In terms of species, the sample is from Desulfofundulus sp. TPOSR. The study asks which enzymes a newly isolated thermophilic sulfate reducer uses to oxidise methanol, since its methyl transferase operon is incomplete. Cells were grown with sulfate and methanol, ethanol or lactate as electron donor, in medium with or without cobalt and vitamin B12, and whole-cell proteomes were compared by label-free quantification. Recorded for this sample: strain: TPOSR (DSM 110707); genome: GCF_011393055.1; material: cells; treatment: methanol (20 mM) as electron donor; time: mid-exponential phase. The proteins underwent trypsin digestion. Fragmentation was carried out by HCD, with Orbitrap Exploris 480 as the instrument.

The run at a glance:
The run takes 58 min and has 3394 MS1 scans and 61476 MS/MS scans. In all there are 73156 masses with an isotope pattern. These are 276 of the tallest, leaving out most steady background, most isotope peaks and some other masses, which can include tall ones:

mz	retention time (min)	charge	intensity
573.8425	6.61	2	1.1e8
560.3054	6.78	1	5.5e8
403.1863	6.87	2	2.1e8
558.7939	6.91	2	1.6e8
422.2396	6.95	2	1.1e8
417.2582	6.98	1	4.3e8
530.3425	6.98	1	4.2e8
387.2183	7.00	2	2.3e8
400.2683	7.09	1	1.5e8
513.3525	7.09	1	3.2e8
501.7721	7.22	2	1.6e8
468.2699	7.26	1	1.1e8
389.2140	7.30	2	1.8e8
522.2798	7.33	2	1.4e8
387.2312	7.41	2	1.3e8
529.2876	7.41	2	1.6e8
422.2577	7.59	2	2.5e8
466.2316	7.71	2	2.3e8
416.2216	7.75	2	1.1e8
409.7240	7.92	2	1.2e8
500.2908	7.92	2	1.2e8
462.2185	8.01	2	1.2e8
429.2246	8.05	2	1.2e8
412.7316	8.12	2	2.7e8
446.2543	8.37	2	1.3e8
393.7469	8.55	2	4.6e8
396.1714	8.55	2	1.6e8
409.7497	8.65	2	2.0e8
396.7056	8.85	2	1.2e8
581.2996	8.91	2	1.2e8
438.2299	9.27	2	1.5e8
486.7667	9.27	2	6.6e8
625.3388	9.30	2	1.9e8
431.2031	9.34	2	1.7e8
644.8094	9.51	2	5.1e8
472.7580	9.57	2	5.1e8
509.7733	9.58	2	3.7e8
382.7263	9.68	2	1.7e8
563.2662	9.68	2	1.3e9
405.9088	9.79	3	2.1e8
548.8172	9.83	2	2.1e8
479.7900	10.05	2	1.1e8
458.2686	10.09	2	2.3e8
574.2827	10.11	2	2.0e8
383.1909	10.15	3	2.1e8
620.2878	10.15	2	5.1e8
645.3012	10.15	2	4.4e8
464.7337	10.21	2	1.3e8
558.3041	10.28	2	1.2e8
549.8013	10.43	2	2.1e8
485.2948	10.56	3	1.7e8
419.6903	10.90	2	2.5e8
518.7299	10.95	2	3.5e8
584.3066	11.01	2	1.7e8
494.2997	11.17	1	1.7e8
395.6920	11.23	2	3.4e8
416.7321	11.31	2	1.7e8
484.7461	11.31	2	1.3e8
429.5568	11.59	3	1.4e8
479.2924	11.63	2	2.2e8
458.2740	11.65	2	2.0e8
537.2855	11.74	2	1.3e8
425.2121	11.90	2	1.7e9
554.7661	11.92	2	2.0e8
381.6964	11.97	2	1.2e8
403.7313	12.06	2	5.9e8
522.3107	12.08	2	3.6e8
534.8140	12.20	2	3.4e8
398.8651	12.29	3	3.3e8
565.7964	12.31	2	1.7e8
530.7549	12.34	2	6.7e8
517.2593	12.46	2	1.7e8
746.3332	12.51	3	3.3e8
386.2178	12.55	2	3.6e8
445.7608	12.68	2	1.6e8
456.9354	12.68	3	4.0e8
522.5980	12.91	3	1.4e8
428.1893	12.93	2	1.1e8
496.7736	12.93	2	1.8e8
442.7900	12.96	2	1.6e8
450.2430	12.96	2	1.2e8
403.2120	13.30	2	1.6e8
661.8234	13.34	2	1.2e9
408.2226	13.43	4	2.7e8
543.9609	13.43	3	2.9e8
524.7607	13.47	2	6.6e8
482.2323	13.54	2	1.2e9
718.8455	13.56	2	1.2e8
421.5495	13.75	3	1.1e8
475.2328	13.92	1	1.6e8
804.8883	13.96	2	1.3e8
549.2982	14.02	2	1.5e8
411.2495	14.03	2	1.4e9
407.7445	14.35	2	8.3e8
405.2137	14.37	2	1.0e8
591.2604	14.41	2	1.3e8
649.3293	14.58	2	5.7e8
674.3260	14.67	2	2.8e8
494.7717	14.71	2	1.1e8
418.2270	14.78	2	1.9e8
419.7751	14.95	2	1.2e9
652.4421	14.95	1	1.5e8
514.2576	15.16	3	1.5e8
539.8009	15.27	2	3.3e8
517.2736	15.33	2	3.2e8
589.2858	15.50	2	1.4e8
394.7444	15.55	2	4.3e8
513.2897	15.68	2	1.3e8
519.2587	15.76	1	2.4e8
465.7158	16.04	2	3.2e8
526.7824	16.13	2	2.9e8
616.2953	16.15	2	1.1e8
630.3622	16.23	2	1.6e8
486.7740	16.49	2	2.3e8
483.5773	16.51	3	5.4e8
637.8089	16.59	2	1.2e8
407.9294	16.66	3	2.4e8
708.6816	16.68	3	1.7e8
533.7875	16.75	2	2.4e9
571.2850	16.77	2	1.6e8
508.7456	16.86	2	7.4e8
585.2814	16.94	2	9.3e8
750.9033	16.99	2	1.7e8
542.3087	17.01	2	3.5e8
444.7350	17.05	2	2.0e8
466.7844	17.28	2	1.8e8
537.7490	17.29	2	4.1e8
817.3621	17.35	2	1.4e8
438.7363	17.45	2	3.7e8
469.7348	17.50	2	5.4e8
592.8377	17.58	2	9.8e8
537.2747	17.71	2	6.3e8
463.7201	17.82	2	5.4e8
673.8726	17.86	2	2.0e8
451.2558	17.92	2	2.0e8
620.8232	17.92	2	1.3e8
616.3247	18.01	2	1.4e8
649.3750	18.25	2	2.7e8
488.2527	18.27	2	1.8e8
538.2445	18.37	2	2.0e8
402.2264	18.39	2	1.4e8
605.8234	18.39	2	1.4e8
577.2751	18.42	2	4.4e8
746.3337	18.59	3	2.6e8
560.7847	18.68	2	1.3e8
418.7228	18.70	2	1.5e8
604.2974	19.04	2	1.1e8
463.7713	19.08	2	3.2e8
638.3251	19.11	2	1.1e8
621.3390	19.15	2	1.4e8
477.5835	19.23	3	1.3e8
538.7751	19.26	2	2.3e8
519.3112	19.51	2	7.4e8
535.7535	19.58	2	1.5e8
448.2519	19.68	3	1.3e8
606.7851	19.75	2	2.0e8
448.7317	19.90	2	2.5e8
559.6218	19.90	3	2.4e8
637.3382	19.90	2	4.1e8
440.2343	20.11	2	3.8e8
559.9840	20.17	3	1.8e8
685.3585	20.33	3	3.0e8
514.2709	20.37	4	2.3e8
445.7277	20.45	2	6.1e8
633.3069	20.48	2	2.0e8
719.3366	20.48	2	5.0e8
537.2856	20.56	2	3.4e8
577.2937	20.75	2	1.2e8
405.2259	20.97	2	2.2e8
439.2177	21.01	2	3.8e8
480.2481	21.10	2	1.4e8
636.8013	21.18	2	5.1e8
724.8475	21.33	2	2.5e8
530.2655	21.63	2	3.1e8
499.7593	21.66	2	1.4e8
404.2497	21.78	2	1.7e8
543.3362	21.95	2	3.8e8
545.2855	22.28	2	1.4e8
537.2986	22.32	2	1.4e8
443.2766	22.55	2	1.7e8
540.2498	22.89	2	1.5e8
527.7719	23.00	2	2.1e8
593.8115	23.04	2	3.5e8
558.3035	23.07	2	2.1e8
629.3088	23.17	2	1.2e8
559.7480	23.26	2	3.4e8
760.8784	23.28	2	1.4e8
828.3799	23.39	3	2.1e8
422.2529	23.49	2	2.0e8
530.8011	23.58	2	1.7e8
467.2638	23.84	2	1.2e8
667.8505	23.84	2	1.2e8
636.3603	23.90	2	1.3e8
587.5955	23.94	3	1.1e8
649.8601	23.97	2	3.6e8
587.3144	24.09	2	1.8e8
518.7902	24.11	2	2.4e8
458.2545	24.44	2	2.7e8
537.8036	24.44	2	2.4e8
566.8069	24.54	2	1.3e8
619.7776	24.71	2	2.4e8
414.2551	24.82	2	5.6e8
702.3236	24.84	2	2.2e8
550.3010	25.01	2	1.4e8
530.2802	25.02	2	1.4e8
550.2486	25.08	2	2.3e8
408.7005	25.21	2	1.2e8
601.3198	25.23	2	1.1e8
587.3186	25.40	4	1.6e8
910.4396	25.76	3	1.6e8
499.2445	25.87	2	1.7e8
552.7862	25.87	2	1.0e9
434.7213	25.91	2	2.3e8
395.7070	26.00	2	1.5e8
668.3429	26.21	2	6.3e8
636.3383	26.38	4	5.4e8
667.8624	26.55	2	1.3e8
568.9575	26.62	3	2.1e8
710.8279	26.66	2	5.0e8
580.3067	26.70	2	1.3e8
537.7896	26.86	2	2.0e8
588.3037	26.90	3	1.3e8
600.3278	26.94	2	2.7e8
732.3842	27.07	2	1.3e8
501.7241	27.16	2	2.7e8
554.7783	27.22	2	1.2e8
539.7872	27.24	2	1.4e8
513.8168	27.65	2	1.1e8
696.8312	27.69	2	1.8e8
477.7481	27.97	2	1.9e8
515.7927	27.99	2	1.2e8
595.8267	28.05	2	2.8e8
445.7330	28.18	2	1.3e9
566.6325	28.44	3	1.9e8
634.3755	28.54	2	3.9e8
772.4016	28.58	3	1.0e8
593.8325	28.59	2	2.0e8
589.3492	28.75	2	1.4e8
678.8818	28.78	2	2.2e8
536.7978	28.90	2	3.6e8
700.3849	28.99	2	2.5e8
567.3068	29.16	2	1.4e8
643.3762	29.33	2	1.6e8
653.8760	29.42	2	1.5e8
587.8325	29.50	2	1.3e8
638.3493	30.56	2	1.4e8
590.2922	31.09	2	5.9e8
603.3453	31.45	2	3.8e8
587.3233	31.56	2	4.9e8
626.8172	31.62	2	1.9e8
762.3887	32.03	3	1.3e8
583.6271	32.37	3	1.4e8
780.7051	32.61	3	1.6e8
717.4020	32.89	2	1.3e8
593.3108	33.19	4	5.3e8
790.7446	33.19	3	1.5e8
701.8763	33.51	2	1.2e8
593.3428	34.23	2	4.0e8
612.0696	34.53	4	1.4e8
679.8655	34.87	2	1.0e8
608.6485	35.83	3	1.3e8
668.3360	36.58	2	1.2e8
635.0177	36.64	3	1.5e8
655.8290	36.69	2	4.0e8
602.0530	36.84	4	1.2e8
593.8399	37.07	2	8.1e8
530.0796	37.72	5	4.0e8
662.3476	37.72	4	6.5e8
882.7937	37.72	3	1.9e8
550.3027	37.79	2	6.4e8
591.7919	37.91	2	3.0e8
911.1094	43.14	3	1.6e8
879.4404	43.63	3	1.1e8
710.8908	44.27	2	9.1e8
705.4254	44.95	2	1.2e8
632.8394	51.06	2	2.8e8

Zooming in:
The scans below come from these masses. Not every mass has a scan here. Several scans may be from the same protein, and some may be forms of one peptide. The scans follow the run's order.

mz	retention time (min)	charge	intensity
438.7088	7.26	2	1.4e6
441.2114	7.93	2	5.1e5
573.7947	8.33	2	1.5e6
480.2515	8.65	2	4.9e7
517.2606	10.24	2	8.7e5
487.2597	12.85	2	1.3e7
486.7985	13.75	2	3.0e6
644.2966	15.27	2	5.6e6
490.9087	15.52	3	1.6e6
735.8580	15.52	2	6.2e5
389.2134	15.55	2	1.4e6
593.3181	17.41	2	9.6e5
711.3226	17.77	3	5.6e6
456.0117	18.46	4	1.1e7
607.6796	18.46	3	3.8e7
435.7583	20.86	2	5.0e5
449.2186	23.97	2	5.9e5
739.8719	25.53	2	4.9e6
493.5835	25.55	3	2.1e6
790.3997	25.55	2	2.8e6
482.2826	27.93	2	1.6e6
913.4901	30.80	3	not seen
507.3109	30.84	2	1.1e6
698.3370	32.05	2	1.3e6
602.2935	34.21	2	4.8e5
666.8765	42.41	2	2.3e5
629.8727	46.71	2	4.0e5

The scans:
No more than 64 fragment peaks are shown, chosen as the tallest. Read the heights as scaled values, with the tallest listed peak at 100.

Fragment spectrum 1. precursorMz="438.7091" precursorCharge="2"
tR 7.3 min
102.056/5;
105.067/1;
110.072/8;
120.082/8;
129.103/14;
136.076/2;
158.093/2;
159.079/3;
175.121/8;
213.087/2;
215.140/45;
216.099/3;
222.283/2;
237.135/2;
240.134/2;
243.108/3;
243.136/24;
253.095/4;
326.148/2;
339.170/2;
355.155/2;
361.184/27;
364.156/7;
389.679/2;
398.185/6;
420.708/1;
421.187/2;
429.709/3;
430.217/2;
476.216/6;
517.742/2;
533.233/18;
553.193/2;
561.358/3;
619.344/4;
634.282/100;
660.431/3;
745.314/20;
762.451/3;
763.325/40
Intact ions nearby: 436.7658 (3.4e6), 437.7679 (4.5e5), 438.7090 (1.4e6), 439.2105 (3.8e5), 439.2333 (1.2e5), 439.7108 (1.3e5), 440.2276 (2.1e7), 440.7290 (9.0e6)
ID: IETGDGER
Chance of being right: 99%
Peak labels: y1 = 175.121, y3 = 361.184, y4 = 476.216, y5 = 533.233, y6 = 634.282, y7 = 763.325, b2 = 243.136, y1-NH3 = 158.093, y7-H2O = 745.314, a2 = 215.140, precursor-H2O²⁺ = 429.709, int TG = 159.079, imm E = 102.056

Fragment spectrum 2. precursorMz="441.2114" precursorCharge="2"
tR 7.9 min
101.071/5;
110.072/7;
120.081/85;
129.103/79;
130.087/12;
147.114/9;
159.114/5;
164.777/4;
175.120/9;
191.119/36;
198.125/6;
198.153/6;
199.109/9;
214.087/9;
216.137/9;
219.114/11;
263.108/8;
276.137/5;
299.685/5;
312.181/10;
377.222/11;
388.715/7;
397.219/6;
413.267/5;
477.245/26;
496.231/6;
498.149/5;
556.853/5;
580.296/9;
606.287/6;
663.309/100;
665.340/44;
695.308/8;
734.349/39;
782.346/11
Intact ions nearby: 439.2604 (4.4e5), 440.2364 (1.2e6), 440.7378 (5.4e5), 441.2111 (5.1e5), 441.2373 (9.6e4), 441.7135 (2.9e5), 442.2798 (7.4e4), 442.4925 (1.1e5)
ID: FAGMHYR
Chance of being right: 90%
Peak labels: y1 = 175.120, y4 = 606.287, y5 = 663.309, y6 = 734.349, b2 = 219.114, b3 = 276.137, a2 = 191.119, imm H = 110.072, imm F = 120.081

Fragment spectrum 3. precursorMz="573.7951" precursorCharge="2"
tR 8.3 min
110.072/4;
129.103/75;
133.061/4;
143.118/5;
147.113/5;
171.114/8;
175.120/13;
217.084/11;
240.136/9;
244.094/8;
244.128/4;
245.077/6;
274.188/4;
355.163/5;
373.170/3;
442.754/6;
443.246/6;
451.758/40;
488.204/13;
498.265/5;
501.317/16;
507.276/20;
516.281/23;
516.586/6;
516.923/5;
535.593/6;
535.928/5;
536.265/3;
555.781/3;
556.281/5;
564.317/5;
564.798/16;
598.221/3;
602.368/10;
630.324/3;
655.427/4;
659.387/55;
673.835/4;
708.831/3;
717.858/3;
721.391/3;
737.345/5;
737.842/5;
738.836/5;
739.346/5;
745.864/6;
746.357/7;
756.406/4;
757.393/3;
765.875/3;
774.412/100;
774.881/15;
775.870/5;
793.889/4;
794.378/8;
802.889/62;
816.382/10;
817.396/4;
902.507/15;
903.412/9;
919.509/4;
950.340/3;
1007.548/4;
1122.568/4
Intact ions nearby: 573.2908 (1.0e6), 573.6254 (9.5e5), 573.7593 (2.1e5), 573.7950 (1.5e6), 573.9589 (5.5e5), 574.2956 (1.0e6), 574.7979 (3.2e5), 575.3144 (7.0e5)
ID: DEKDGTGAVVR
Chance of being right: 99%
Peak labels: y1 = 175.120, y2 = 274.188, y5 = 501.317, y6 = 602.368, y7 = 659.387, y8 = 774.412, y9 = 902.507, y9²⁺ = 451.758, y10²⁺ = 516.281, b2 = 245.077, b3 = 373.170, b4 = 488.204, y8-H2O = 756.406, y8-NH3 = 757.393, y9-H2O²⁺ = 442.754, y9-NH3²⁺ = 443.246, y10-H2O²⁺ = 507.276, b3-H2O = 355.163, a2 = 217.084, int AV-CO = 143.118, int AV = 171.114, int KD = 244.128

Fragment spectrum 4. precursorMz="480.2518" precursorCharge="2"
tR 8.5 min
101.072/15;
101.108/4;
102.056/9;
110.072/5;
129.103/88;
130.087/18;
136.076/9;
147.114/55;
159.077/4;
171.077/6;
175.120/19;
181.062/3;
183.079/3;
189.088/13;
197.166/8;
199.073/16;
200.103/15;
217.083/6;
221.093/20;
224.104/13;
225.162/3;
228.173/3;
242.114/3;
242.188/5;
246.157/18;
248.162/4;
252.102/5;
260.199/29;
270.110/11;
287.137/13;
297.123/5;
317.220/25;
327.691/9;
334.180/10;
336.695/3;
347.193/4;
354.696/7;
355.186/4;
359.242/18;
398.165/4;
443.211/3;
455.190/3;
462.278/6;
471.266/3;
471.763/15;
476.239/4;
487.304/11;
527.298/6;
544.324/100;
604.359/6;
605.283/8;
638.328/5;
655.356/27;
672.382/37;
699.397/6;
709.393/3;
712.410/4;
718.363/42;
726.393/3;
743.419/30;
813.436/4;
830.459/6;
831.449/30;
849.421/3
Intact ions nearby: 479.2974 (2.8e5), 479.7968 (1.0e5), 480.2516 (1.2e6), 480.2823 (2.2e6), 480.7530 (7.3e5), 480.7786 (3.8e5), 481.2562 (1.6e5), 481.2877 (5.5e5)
ID: ESAQGQLAR
Chance of being right: 99%
Peak labels: y1 = 175.120, y2 = 246.157, y3 = 359.242, y4 = 487.304, y5 = 544.324, y6 = 672.382, y6²⁺ = 336.695, y7 = 743.419, y8 = 830.459, b2 = 217.083, y5-NH3 = 527.298, y6-NH3 = 655.356, y7-NH3 = 726.393, b2-H2O = 199.073, b3-H2O = 270.110, b4-H2O = 398.165, b5-H2O = 455.190, a1 = 102.056, a2 = 189.088, int SAQ = 287.137, imm Q = 101.072

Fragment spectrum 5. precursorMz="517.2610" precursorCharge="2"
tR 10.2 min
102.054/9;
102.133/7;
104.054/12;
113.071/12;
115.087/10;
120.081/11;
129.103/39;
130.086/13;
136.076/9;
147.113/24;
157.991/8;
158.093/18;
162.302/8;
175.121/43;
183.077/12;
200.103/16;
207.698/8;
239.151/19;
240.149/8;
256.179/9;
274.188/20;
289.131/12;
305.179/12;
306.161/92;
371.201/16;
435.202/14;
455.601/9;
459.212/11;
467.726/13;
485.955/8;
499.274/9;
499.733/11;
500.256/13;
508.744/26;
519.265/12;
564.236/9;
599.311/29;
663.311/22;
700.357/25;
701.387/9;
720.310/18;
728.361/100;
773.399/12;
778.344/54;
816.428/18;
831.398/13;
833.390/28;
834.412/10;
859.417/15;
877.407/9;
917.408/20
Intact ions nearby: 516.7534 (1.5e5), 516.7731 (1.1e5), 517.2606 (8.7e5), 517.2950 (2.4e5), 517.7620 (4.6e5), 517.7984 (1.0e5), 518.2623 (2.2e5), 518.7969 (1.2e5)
ID: VRDVEEMR
Chance of being right: 99%
Peak labels: y1 = 175.121, y2 = 306.161, y3 = 435.202, y4 = 564.236, y5 = 663.311, y6 = 778.344, y7²⁺ = 467.726, b2 = 256.179, b3 = 371.201, b5 = 599.311, b6 = 728.361, y1-NH3 = 158.093, y2-NH3 = 289.131, y7-NH3 = 917.408, y7-NH3²⁺ = 459.212, b2-NH3 = 239.151, precursor-NH3²⁺ = 508.744, imm M = 104.054

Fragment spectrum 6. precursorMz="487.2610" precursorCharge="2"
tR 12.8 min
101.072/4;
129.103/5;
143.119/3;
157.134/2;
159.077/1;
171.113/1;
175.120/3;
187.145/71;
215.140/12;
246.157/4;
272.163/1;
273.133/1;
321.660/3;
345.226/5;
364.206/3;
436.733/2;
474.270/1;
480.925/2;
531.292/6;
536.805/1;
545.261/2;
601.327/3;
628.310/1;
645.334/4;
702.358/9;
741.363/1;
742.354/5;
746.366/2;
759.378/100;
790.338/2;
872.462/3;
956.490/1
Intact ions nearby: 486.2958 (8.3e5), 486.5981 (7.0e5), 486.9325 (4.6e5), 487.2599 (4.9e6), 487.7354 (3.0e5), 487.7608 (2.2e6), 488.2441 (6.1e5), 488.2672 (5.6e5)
ID: TLGGNGEGLR
Chance of being right: 99%
Peak labels: y1 = 175.120, y3 = 345.226, y4 = 474.270, y5 = 531.292, y6 = 645.334, y7 = 702.358, y8 = 759.378, y9 = 872.462, y9²⁺ = 436.733, b2 = 215.140, b3 = 272.163, y6-NH3 = 628.310, y8-H2O = 741.363, y8-NH3 = 742.354, a2 = 187.145, int LG-CO = 143.119, int LG = 171.113

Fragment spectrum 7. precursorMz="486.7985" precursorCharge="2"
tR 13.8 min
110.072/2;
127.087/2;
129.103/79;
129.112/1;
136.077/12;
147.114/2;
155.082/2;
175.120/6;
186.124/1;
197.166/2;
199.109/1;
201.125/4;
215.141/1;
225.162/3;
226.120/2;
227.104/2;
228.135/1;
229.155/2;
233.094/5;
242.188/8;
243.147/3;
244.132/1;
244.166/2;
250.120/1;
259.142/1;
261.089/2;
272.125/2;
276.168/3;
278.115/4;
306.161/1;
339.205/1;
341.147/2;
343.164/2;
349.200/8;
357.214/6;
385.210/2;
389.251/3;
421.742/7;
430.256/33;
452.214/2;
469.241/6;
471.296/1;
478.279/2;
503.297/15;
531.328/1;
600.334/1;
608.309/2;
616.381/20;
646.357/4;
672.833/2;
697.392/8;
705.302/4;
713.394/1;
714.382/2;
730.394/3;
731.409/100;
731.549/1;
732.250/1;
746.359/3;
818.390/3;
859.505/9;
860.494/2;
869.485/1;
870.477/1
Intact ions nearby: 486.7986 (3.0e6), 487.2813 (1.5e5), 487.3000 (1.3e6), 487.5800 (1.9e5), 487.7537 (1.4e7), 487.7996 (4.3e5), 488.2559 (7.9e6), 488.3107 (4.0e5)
ID: LKDINITR
Chance of being right: 99%
Peak labels: y1 = 175.120, y2 = 276.168, y3 = 389.251, y4 = 503.297, y5 = 616.381, y6 = 731.409, y7 = 859.505, y7²⁺ = 430.256, b2 = 242.188, b3 = 357.214, y2-NH3 = 259.142, y4-H2O²⁺ = 243.147, y6-H2O = 713.394, y6-NH3 = 714.382, y7-NH3²⁺ = 421.742, b2-NH3 = 225.162, b3-H2O = 339.205, int IT = 215.141, int IN = 228.135, int KD = 244.132, int DIN = 343.164

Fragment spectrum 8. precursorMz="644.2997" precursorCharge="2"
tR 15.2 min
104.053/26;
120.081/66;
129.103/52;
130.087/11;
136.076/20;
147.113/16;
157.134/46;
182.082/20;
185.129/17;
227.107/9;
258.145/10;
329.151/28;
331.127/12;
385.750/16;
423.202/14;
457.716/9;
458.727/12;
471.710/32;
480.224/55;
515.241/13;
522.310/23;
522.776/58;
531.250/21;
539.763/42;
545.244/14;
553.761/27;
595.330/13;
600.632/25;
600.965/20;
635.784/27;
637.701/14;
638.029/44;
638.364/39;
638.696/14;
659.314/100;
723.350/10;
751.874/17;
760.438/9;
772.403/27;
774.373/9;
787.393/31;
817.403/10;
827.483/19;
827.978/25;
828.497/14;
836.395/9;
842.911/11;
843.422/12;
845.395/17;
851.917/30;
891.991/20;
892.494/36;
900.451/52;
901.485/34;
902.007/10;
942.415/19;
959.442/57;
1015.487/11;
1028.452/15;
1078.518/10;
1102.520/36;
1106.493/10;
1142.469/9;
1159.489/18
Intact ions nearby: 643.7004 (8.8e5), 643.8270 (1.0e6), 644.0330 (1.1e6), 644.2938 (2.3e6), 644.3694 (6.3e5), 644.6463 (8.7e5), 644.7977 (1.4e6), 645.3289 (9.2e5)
ID: unknown

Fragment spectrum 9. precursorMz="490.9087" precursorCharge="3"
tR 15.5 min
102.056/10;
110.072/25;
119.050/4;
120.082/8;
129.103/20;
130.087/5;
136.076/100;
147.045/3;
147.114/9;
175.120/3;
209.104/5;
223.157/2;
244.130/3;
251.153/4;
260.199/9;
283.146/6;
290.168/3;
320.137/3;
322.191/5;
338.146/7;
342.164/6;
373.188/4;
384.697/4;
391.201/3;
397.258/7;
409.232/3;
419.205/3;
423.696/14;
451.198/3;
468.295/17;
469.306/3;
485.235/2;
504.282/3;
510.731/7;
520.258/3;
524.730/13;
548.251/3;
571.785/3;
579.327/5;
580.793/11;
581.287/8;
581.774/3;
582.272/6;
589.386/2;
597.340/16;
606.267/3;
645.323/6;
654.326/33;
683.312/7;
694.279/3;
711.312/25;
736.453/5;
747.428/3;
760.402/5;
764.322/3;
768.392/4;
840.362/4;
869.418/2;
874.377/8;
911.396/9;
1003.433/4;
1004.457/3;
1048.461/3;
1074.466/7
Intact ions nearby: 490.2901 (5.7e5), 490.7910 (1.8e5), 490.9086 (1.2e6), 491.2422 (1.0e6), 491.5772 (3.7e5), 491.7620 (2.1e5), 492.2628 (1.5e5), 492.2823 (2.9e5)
ID: YFRDEYEAHIK
Chance of being right: 99%
Peak labels: y1 = 147.114, y2 = 260.199, y3 = 397.258, y4 = 468.295, y5 = 597.340, y6 = 760.402, y9²⁺ = 580.793, y10²⁺ = 654.326, b4 = 582.272, b5 = 711.312, b6 = 874.377, b7 = 1003.433, b8 = 1074.466, b9²⁺ = 606.267, y1-H2O = 129.103, y1-NH3 = 130.087, y5-H2O = 579.327, y5-H2O²⁺ = 290.168, y9-H2O²⁺ = 571.785, y10-H2O²⁺ = 645.323, b5-NH3 = 694.279, a2 = 283.146, precursor-NH3³⁺ = 485.235, int AH = 209.104, int HI-CO = 223.157, int HI = 251.153, int EAH-H2O = 320.137, int AHI = 322.191, int EAH = 338.146, int FRD = 419.205, int FRDE = 548.251, imm E = 102.056, imm H = 110.072, imm F = 120.082, imm Y = 136.076

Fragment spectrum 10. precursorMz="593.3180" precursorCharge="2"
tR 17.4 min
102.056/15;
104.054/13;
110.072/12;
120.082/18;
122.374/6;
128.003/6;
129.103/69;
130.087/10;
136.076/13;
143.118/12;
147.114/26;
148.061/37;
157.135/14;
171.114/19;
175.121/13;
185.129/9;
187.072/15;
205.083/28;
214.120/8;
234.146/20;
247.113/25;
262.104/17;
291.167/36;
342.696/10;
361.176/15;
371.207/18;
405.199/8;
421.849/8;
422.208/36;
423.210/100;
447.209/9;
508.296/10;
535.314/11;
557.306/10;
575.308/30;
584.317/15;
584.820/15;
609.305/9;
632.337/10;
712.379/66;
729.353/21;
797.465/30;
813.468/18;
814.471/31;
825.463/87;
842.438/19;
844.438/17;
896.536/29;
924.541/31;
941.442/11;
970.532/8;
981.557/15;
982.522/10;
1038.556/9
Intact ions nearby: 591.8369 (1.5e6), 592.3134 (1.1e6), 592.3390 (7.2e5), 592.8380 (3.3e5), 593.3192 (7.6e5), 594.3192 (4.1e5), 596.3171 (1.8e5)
ID: AREAGGGIIVGGE
Chance of being right: 85%
Close rivals: something unlisted 15%
Peak labels: y1 = 148.061, y2 = 205.083, y3 = 262.104, y4 = 361.176, b8 = 712.379, b9 = 825.463, b10 = 924.541, b11 = 981.557, y2-H2O = 187.072, a9 = 797.465, a10 = 896.536, precursor-H2O²⁺ = 584.317, int VGG = 214.120, imm E = 102.056, precursor-H2O²⁺ 13C = 584.820

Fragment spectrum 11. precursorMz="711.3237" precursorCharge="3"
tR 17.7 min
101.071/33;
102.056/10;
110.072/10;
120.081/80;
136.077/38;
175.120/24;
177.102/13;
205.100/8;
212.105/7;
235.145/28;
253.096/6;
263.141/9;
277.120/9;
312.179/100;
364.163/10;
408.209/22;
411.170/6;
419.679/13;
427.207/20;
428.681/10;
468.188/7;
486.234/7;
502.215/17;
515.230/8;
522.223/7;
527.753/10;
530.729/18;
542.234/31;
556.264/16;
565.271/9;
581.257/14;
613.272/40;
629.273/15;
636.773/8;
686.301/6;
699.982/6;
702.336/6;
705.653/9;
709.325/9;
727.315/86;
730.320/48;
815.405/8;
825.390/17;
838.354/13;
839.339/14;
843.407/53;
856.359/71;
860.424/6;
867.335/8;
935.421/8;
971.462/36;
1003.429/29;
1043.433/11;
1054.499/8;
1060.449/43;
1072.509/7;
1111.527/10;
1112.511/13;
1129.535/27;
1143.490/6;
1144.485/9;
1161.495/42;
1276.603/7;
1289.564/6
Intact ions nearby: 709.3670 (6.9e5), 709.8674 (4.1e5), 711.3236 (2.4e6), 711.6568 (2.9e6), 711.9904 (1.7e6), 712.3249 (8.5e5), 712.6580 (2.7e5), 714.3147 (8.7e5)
ID: YVDHNTLQTGFENADDHR
Chance of being right: 99%
Peak labels: y1 = 175.120, y2 = 312.179, y3 = 427.207, y4 = 542.234, y5 = 613.272, y6 = 727.315, y6²⁺ = 364.163, y7 = 856.359, y7²⁺ = 428.681, y8 = 1003.429, y8²⁺ = 502.215, y9 = 1060.449, y9²⁺ = 530.729, y10 = 1161.495, y10²⁺ = 581.257, y11 = 1289.564, y16²⁺ = 935.421, b2 = 263.141, b4 = 515.230, b5 = 629.273, b6 = 730.320, b7 = 843.407, b8 = 971.462, b8²⁺ = 486.234, b9 = 1072.509, b10 = 1129.535, b10²⁺ = 565.271, b11 = 1276.603, y3-H2O²⁺ = 205.100, y7-H2O = 838.354, y7-NH3 = 839.339, y7-H2O²⁺ = 419.679, y9-NH3 = 1043.433, y10-H2O = 1143.490, y10-NH3 = 1144.485, y11-NH3²⁺ = 636.773, b7-H2O = 825.390, b9-H2O = 1054.499, b9-H2O²⁺ = 527.753, b10-H2O = 1111.527, b10-NH3 = 1112.511, b10-H2O²⁺ = 556.264, a2 = 235.145, a7 = 815.405, precursor-NH3³⁺ = 705.653, int DH = 253.096, int FE = 277.120, int DHNT = 468.188, imm Q = 101.071, imm E = 102.056, imm H = 110.072, imm F = 120.081, imm Y = 136.077

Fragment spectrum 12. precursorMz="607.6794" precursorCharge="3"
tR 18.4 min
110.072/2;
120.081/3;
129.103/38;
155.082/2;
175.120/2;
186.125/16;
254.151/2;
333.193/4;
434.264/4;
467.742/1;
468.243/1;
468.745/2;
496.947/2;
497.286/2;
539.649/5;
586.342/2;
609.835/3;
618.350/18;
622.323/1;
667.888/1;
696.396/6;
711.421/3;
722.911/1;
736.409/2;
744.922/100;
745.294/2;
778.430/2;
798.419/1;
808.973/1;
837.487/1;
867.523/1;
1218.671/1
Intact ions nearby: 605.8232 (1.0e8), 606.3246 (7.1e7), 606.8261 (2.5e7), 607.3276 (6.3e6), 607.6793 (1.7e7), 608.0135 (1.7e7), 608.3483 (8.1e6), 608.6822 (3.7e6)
ID: FGKPGVPGVDRPPTQLR
Chance of being right: 99%
Peak labels: y1 = 175.120, y6 = 711.421, y7 = 867.523, y7²⁺ = 434.264, y11²⁺ = 618.350, y12²⁺ = 667.888, y13²⁺ = 696.396, y14²⁺ = 744.922, y14³⁺ = 496.947, y15²⁺ = 808.973, y15³⁺ = 539.649, y16²⁺ = 837.487, b3 = 333.193, b6 = 586.342, y11-NH3 = 1218.671, y11-NH3²⁺ = 609.835, y14-NH3²⁺ = 736.409, int PG = 155.082, int GK = 186.125, int PGV = 254.151, imm F = 120.081, y14³⁺ 13C = 497.286

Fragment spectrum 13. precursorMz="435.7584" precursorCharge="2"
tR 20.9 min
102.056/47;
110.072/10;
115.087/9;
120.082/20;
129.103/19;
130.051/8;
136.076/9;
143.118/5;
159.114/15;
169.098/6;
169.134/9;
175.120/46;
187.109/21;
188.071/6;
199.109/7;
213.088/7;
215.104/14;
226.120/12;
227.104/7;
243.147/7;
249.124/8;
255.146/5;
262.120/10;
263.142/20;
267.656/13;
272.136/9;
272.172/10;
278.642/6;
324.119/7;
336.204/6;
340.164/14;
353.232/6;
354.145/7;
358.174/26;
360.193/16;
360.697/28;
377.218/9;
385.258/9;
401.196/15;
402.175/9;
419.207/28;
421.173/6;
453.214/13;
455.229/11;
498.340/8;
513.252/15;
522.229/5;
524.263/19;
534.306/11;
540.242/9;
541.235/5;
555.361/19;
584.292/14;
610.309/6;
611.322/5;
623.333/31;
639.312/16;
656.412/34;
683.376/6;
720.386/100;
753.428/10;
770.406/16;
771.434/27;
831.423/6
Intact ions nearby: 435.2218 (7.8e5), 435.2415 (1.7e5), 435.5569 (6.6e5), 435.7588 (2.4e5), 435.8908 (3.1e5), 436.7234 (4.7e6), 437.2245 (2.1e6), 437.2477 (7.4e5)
ID: VDTGLLPR
Chance of being right: 99%
Peak labels: y1 = 175.120, y2 = 272.172, y3 = 385.258, y4 = 498.340, y5 = 555.361, y6 = 656.412, y7 = 771.434, b2 = 215.104, y2-NH3 = 255.146, y7-H2O = 753.428, y7-H2O²⁺ = 377.218, a2 = 187.109

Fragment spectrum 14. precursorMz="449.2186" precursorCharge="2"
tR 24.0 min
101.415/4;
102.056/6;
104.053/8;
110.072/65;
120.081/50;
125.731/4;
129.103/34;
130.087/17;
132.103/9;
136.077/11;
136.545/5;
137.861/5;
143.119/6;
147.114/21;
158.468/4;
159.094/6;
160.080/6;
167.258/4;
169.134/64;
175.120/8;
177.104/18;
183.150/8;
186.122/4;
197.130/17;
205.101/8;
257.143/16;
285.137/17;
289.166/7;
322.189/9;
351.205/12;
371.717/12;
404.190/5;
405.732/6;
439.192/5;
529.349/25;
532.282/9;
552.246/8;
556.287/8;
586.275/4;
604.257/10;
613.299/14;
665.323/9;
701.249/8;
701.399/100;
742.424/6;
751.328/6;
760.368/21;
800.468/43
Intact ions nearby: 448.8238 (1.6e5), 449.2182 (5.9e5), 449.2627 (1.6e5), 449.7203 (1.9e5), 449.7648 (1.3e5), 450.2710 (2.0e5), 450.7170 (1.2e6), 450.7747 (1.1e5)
ID: HFFDGFK
Chance of being right: 98%
Peak labels: y1 = 147.114, y3 = 351.205, y5 = 613.299, y6 = 760.368, b2 = 285.137, b5 = 604.257, b6 = 751.328, y1-H2O = 129.103, y1-NH3 = 130.087, a2 = 257.143, imm H = 110.072, imm F = 120.081

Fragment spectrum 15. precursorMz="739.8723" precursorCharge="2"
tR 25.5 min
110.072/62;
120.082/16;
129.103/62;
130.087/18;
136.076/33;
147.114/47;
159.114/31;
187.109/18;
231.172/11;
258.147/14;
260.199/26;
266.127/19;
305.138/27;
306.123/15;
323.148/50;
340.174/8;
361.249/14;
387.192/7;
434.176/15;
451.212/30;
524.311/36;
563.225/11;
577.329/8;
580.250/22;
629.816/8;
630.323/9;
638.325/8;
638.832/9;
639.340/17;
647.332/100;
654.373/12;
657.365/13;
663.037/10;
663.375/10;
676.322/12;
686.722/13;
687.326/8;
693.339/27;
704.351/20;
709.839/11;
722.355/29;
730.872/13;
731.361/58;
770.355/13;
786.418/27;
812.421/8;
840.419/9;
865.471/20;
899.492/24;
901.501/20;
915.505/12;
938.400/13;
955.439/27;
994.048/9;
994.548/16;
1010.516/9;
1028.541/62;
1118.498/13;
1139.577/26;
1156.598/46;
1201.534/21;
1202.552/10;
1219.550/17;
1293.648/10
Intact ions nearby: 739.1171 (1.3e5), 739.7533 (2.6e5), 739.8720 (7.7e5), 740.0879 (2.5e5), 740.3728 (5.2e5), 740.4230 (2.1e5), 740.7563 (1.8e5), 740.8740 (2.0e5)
ID: ANHQELFDYTIK
Chance of being right: 99%
Peak labels: y1 = 147.114, y2 = 260.199, y3 = 361.249, y4 = 524.311, y5 = 639.340, y6 = 786.418, y7 = 899.492, y8 = 1028.541, y9 = 1156.598, y10 = 1293.648, y10²⁺ = 647.332, y11²⁺ = 704.351, b3 = 323.148, b4 = 451.212, b5 = 580.250, b6 = 693.339, b7 = 840.419, b8 = 955.439, b9 = 1118.498, b10 = 1219.550, y1-H2O = 129.103, y1-NH3 = 130.087, y8-H2O = 1010.516, y9-NH3 = 1139.577, y10-H2O²⁺ = 638.325, b3-H2O = 305.138, b3-NH3 = 306.123, b4-NH3 = 434.176, b5-NH3 = 563.225, b6-NH3 = 676.322, b8-NH3 = 938.400, b10-H2O = 1201.534, precursor-H2O²⁺ = 730.872, precursor-NH3²⁺ = 731.361, int HQ = 266.127, imm H = 110.072, imm F = 120.082, imm Y = 136.076, y10-H2O²⁺ 13C = 638.832

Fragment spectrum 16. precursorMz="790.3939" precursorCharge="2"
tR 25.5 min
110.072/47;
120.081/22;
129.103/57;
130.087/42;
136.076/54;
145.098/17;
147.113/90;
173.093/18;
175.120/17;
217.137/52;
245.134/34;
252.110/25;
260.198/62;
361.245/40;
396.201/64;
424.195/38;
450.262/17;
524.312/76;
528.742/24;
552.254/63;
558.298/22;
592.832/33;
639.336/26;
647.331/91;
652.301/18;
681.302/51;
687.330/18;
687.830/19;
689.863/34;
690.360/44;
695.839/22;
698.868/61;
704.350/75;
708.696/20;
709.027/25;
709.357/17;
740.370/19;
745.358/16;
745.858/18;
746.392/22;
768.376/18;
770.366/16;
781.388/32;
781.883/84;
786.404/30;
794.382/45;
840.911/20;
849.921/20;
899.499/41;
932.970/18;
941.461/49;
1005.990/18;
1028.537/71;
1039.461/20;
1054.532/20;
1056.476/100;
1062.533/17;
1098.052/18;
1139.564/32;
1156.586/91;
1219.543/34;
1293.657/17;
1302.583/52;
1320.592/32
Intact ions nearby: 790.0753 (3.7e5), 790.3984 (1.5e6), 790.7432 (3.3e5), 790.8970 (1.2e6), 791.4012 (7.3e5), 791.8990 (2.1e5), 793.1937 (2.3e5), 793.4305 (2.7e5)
Against scan 15, this peptide measures about 101.04 Da heavier. The two peak together, so the shorter may have broken off the longer in the ion source. Recurring here: that scan's y5, y6, y7, y8, y9, y10, y10²⁺ and y11²⁺. Moved by the same mass: scan 15's b3 to 424.195 (b4 here), b4 to 552.254 (b5 here), b5 to 681.302 (b6 here), b6 to 794.382 (b7 here), b7 to 941.461 (b8 here).
ID: TANHQELFDYTIK
Chance of being right: 99%
Peak labels: y1 = 147.113, y2 = 260.198, y3 = 361.245, y4 = 524.312, y5 = 639.336, y6 = 786.404, y7 = 899.499, y8 = 1028.537, y9 = 1156.586, y10 = 1293.657, y10²⁺ = 647.331, y11²⁺ = 704.350, b2 = 173.093, b4 = 424.195, b5 = 552.254, b6 = 681.302, b7 = 794.382, b8 = 941.461, b9 = 1056.476, b9²⁺ = 528.742, b10 = 1219.543, b11 = 1320.592, y1-H2O = 129.103, y1-NH3 = 130.087, y9-NH3 = 1139.564, y11-NH3²⁺ = 695.839, b9-NH3 = 1039.461, b11-H2O = 1302.583, a2 = 145.098, a4 = 396.201, precursor-H2O²⁺ = 781.388, precursor-NH3²⁺ = 781.883, int NH = 252.110, imm H = 110.072, imm F = 120.081, imm Y = 136.076

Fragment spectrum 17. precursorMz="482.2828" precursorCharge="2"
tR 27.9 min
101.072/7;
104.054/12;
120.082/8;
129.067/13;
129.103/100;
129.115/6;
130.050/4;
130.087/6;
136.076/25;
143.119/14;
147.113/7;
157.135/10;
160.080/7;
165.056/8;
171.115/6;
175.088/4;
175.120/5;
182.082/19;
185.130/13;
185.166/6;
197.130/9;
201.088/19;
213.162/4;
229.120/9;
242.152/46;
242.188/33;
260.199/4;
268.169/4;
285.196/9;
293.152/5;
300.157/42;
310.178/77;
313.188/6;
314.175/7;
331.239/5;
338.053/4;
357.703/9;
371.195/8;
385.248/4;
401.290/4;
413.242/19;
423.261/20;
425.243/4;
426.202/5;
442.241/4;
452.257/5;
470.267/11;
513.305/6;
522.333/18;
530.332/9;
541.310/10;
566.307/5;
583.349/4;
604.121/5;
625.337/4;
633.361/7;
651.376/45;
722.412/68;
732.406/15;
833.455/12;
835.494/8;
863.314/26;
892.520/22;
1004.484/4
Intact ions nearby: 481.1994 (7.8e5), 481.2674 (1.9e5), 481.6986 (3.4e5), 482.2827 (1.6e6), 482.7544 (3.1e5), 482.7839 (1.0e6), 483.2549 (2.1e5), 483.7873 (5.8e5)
ID: AGLAEVIKY
Chance of being right: 99%
Peak labels: y1 = 182.082, y2 = 310.178, y3 = 423.261, y4 = 522.333, y5 = 651.376, y6 = 722.412, y7 = 835.494, y8 = 892.520, b2 = 129.067, b3 = 242.152, b4 = 313.188, b6 = 541.310, y2-NH3 = 293.152, y5-H2O = 633.361, a2 = 101.072, a4 = 285.196, a6 = 513.305, int GL-CO = 143.119, int LA-CO = 157.135, int GL = 171.115, int LA = 185.130, int VI-CO = 185.166, int AE = 201.088, int VI = 213.162, int EV = 229.120, int IK = 242.188, int AEV = 300.157, int LAE = 314.175, int GLAE = 371.195, int LAEV = 413.242, imm Y = 136.076

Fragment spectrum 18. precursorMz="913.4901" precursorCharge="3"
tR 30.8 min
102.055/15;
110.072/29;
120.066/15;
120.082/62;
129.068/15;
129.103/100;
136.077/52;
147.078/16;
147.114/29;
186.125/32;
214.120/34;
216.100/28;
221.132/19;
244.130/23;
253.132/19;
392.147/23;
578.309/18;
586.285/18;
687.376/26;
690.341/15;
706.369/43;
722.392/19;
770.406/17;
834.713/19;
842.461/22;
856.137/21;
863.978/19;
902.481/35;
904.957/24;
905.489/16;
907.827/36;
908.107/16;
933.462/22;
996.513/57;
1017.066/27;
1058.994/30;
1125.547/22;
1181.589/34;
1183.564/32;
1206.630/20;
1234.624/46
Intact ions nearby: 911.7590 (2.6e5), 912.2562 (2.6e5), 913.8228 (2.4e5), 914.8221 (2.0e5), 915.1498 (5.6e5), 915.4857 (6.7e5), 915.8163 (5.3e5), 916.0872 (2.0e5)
ID: NVIHNQPVLNKDALANPEALEYFK selected as M+1
Chance of being right: 90%
Peak labels: y1 = 147.114, y4 = 586.285, y6 = 770.406, y8 = 996.513, y10 = 1181.589, b2 = 214.120, b5 = 578.309, b6 = 706.369, b8 = 902.481, b13²⁺ = 722.392, y1-H2O = 129.103, a2 = 186.125, int KD = 244.130, imm E = 102.055, imm H = 110.072, imm F = 120.082, imm Y = 136.077

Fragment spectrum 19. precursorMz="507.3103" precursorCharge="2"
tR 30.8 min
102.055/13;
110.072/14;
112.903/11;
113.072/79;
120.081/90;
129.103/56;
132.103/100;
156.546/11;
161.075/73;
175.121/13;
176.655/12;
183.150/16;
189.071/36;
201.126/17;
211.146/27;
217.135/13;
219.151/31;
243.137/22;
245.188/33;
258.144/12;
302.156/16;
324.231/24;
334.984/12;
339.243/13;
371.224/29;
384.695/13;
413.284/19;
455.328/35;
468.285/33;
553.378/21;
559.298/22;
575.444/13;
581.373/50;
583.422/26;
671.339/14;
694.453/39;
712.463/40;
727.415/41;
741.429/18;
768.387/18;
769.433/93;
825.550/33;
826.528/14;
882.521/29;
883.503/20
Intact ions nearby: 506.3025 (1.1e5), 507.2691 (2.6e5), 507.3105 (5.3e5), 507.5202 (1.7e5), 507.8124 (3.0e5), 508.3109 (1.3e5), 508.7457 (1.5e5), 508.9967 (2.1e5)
ID: GMIEKPIIL
Chance of being right: 99%
Peak labels: y1 = 132.103, y2 = 245.188, y4 = 455.328, y5 = 583.422, y6 = 712.463, y7 = 825.550, y7²⁺ = 413.284, b2 = 189.071, b3 = 302.156, b5 = 559.298, b7 = 769.433, b8 = 882.521, y6-H2O = 694.453, a2 = 161.075, int PI-CO = 183.150, int PI = 211.146, int IE = 243.137, int PII = 324.231, int KPI = 339.243, int IEKP = 468.285, imm E = 102.055

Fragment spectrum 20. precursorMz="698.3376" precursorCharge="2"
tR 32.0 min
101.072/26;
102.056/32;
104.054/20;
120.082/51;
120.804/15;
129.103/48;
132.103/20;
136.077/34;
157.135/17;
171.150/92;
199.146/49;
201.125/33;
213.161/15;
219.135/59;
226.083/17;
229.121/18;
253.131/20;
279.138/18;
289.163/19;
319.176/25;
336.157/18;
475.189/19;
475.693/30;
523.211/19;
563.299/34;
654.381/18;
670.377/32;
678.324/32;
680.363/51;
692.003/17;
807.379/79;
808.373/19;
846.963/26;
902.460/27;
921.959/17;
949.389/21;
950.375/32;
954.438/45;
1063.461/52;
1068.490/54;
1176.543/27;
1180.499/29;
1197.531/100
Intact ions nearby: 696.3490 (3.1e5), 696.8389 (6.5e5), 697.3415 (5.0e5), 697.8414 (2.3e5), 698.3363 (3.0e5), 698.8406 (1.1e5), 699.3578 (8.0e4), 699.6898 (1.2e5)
ID: VVENFEDMLGSR
Chance of being right: 99%
Peak labels: y3 = 319.176, y5 = 563.299, y6 = 678.324, y7 = 807.379, y8 = 954.438, y9 = 1068.490, y10 = 1197.531, b2 = 199.146, y10-NH3 = 1180.499, a2 = 171.150, int VE-CO = 201.125, int VE = 229.121, imm E = 102.056, imm M = 104.054, imm F = 120.082

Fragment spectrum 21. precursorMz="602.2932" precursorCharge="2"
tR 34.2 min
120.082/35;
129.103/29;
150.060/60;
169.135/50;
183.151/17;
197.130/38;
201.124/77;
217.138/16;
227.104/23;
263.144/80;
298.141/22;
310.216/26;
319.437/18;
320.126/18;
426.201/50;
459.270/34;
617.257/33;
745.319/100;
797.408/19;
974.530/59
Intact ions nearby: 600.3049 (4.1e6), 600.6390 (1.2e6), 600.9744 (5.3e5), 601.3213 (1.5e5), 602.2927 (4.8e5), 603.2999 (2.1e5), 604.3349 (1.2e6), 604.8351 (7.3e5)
ID: FGDPEAQPVLM
Chance of being right: 99%
Peak labels: y1 = 150.060, y2 = 263.144, y4 = 459.270, b3 = 320.126, b6 = 617.257, b7 = 745.319, int PV-CO = 169.135, int PV = 197.130, int PE = 227.104, int PEA = 298.141, int PVL = 310.216, int PEAQ = 426.201, imm F = 120.082

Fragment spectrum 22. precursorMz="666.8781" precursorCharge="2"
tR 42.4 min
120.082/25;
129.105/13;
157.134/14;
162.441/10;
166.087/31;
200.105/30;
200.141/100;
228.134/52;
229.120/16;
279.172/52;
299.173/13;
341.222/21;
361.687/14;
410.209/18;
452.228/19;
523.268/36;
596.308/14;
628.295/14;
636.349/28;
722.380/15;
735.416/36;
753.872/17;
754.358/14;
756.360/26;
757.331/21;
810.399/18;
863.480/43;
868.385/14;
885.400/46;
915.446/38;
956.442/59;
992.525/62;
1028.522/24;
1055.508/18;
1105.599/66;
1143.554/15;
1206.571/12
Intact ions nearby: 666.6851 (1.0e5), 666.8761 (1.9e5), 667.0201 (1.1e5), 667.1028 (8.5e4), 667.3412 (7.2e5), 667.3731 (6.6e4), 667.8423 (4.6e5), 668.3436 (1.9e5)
ID: NILEQVLAGGYR
Chance of being right: 90%
Peak labels: y4 = 452.228, y5 = 523.268, y6 = 636.349, y7 = 735.416, y8 = 863.480, y9 = 992.525, y10 = 1105.599, b2 = 228.134, b3 = 341.222, a2 = 200.141, int LAGG = 299.173

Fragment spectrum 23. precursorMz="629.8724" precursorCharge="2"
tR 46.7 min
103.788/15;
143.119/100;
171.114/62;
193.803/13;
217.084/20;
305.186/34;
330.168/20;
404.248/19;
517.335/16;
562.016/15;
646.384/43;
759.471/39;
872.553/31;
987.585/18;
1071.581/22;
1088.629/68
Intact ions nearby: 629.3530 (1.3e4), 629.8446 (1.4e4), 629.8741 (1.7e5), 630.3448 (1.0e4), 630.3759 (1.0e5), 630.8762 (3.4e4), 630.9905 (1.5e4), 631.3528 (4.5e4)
ID: AVTDLIELVTGK
Chance of being right: 99%
Peak labels: y3 = 305.186, y4 = 404.248, y5 = 517.335, y6 = 646.384, y7 = 759.471, y8 = 872.553, y9 = 987.585, y10 = 1088.629, b2 = 171.114, a2 = 143.119, int TD = 217.084, int TDL = 330.168

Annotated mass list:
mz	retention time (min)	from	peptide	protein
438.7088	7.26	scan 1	IETGDGER	Citramalate synthase (A0A1M6E4K7)
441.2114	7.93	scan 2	FAGMHYR	purD
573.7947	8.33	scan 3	DEKDGTGAVVR	Citramalate synthase (A0A1M6E4K7)
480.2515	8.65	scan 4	ESAQGQLAR	2-oxoglutarate ferredoxin oxidoreductase subunit alpha (A0A1M6HUB1)
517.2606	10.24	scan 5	VRDVEEMR	Acetyltransferase (A0A1M6BBU5)
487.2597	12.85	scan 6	TLGGNGEGLR	2-oxoglutarate ferredoxin oxidoreductase subunit alpha (A0A1M6HUB1)
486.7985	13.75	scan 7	LKDINITR	DNA-binding transcriptional regulator, LysR family (A0A1M6FHP0)
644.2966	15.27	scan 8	unknown	-
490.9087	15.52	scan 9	YFRDEYEAHIK	NADH-quinone oxidoreductase subunit F (A0A1M6G3T9)
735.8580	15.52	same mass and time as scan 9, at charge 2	YFRDEYEAHIK	NADH-quinone oxidoreductase subunit F (A0A1M6G3T9)
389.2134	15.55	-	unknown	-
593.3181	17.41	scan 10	AREAGGGIIVGGE	Aconitase (A0A1M6G4Z4)
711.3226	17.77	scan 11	YVDHNTLQTGFENADDHR	Aconitase (A0A1M6G4Z4)
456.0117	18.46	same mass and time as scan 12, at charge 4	FGKPGVPGVDRPPTQLR	2-oxoglutarate ferredoxin oxidoreductase subunit alpha (A0A1M6HUB1)
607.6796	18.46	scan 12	FGKPGVPGVDRPPTQLR	2-oxoglutarate ferredoxin oxidoreductase subunit alpha (A0A1M6HUB1)
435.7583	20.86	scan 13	VDTGLLPR	aroB
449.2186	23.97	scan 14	HFFDGFK	Citramalate synthase (A0A1M6E4K7)
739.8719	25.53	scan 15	ANHQELFDYTIK	2-oxoglutarate ferredoxin oxidoreductase subunit alpha (A0A1M6HUB1)
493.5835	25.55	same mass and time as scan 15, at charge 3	ANHQELFDYTIK	2-oxoglutarate ferredoxin oxidoreductase subunit alpha (A0A1M6HUB1)
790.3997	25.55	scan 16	TANHQELFDYTIK	2-oxoglutarate ferredoxin oxidoreductase subunit alpha (A0A1M6HUB1)
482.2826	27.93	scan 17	AGLAEVIKY	aroB
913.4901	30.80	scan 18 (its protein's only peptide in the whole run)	NVIHNQPVLNKDALANPEALEYFK selected as M+1	Acetoacetyl-CoA synthetase (A0A1M6CVI3) (rests on one peptide)
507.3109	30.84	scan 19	GMIEKPIIL	NADH-quinone oxidoreductase subunit F (A0A1M6G3T9)
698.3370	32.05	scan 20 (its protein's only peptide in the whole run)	VVENFEDMLGSR	Acetoacetyl-CoA synthetase (A0A1M6CVI3) (rests on one peptide)
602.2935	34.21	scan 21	FGDPEAQPVLM	purD
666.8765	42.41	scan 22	NILEQVLAGGYR	Acetyltransferase (A0A1M6BBU5)
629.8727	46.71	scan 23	AVTDLIELVTGK	DNA-binding transcriptional regulator, LysR family (A0A1M6FHP0)

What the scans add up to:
- Scans 1, 3 and 14: 3 peptides of Citramalate synthase (SAMN02745219_01096, A0A1M6E4K7, Desulfofundulus thermosubterraneus). These scans cover residues 146-152, 469-479 and 482-489 of its 522 residues.
- Scans 2 and 21: 2 peptides of Phosphoribosylamine--glycine ligase (purD, A0A6N7IU77, Desulfofundulus thermobenzoicus). These scans cover residues 288-298 and 405-411 of its 424 residues.
- Scans 4, 6, 12, 15 and 16: 5 peptides of 2-oxoglutarate ferredoxin oxidoreductase subunit alpha (SAMN02745219_02100, A0A1M6HUB1, Desulfofundulus thermosubterraneus). These scans cover residues 133-142, 147-159, 205-221 and 317-325 of its 362 residues.
- Scans 5 and 22: 2 peptides of Acetyltransferase (SAMN02745219_00380, A0A1M6BBU5, Desulfofundulus thermosubterraneus). These scans cover residues 49-60 and 294-301 of its 722 residues.
- Scans 7 and 23: 2 peptides of DNA-binding transcriptional regulator, LysR family (SAMN02745219_01473, A0A1M6FHP0, Desulfofundulus thermosubterraneus). These scans cover residues 81-92 and 259-266 of its 302 residues.
- Scans 9 and 19: 2 peptides of NADH-quinone oxidoreductase subunit F (SAMN02745219_01617, A0A1M6G3T9, Desulfofundulus thermosubterraneus). These scans cover residues 136-144 and 540-550 of its 634 residues.
- Scans 10 and 11: 2 peptides of Aconitase (SAMN02745219_01632, A0A1M6G4Z4, Desulfofundulus thermosubterraneus). These scans cover residues 62-79 and 515-527 of its 640 residues.
- Scans 13 and 17: 2 peptides of 3-dehydroquinate synthase (aroB, A0A1M6GFB4, Desulfofundulus thermosubterraneus). These scans cover residues 17-24 and 181-189 of its 362 residues.
- Scans 18 and 20: 2 peptides of Acetoacetyl-CoA synthetase (SAMN02745219_00774, A0A1M6CVI3, Desulfofundulus thermosubterraneus). These scans cover residues 69-80 and 621-644 of its 651 residues.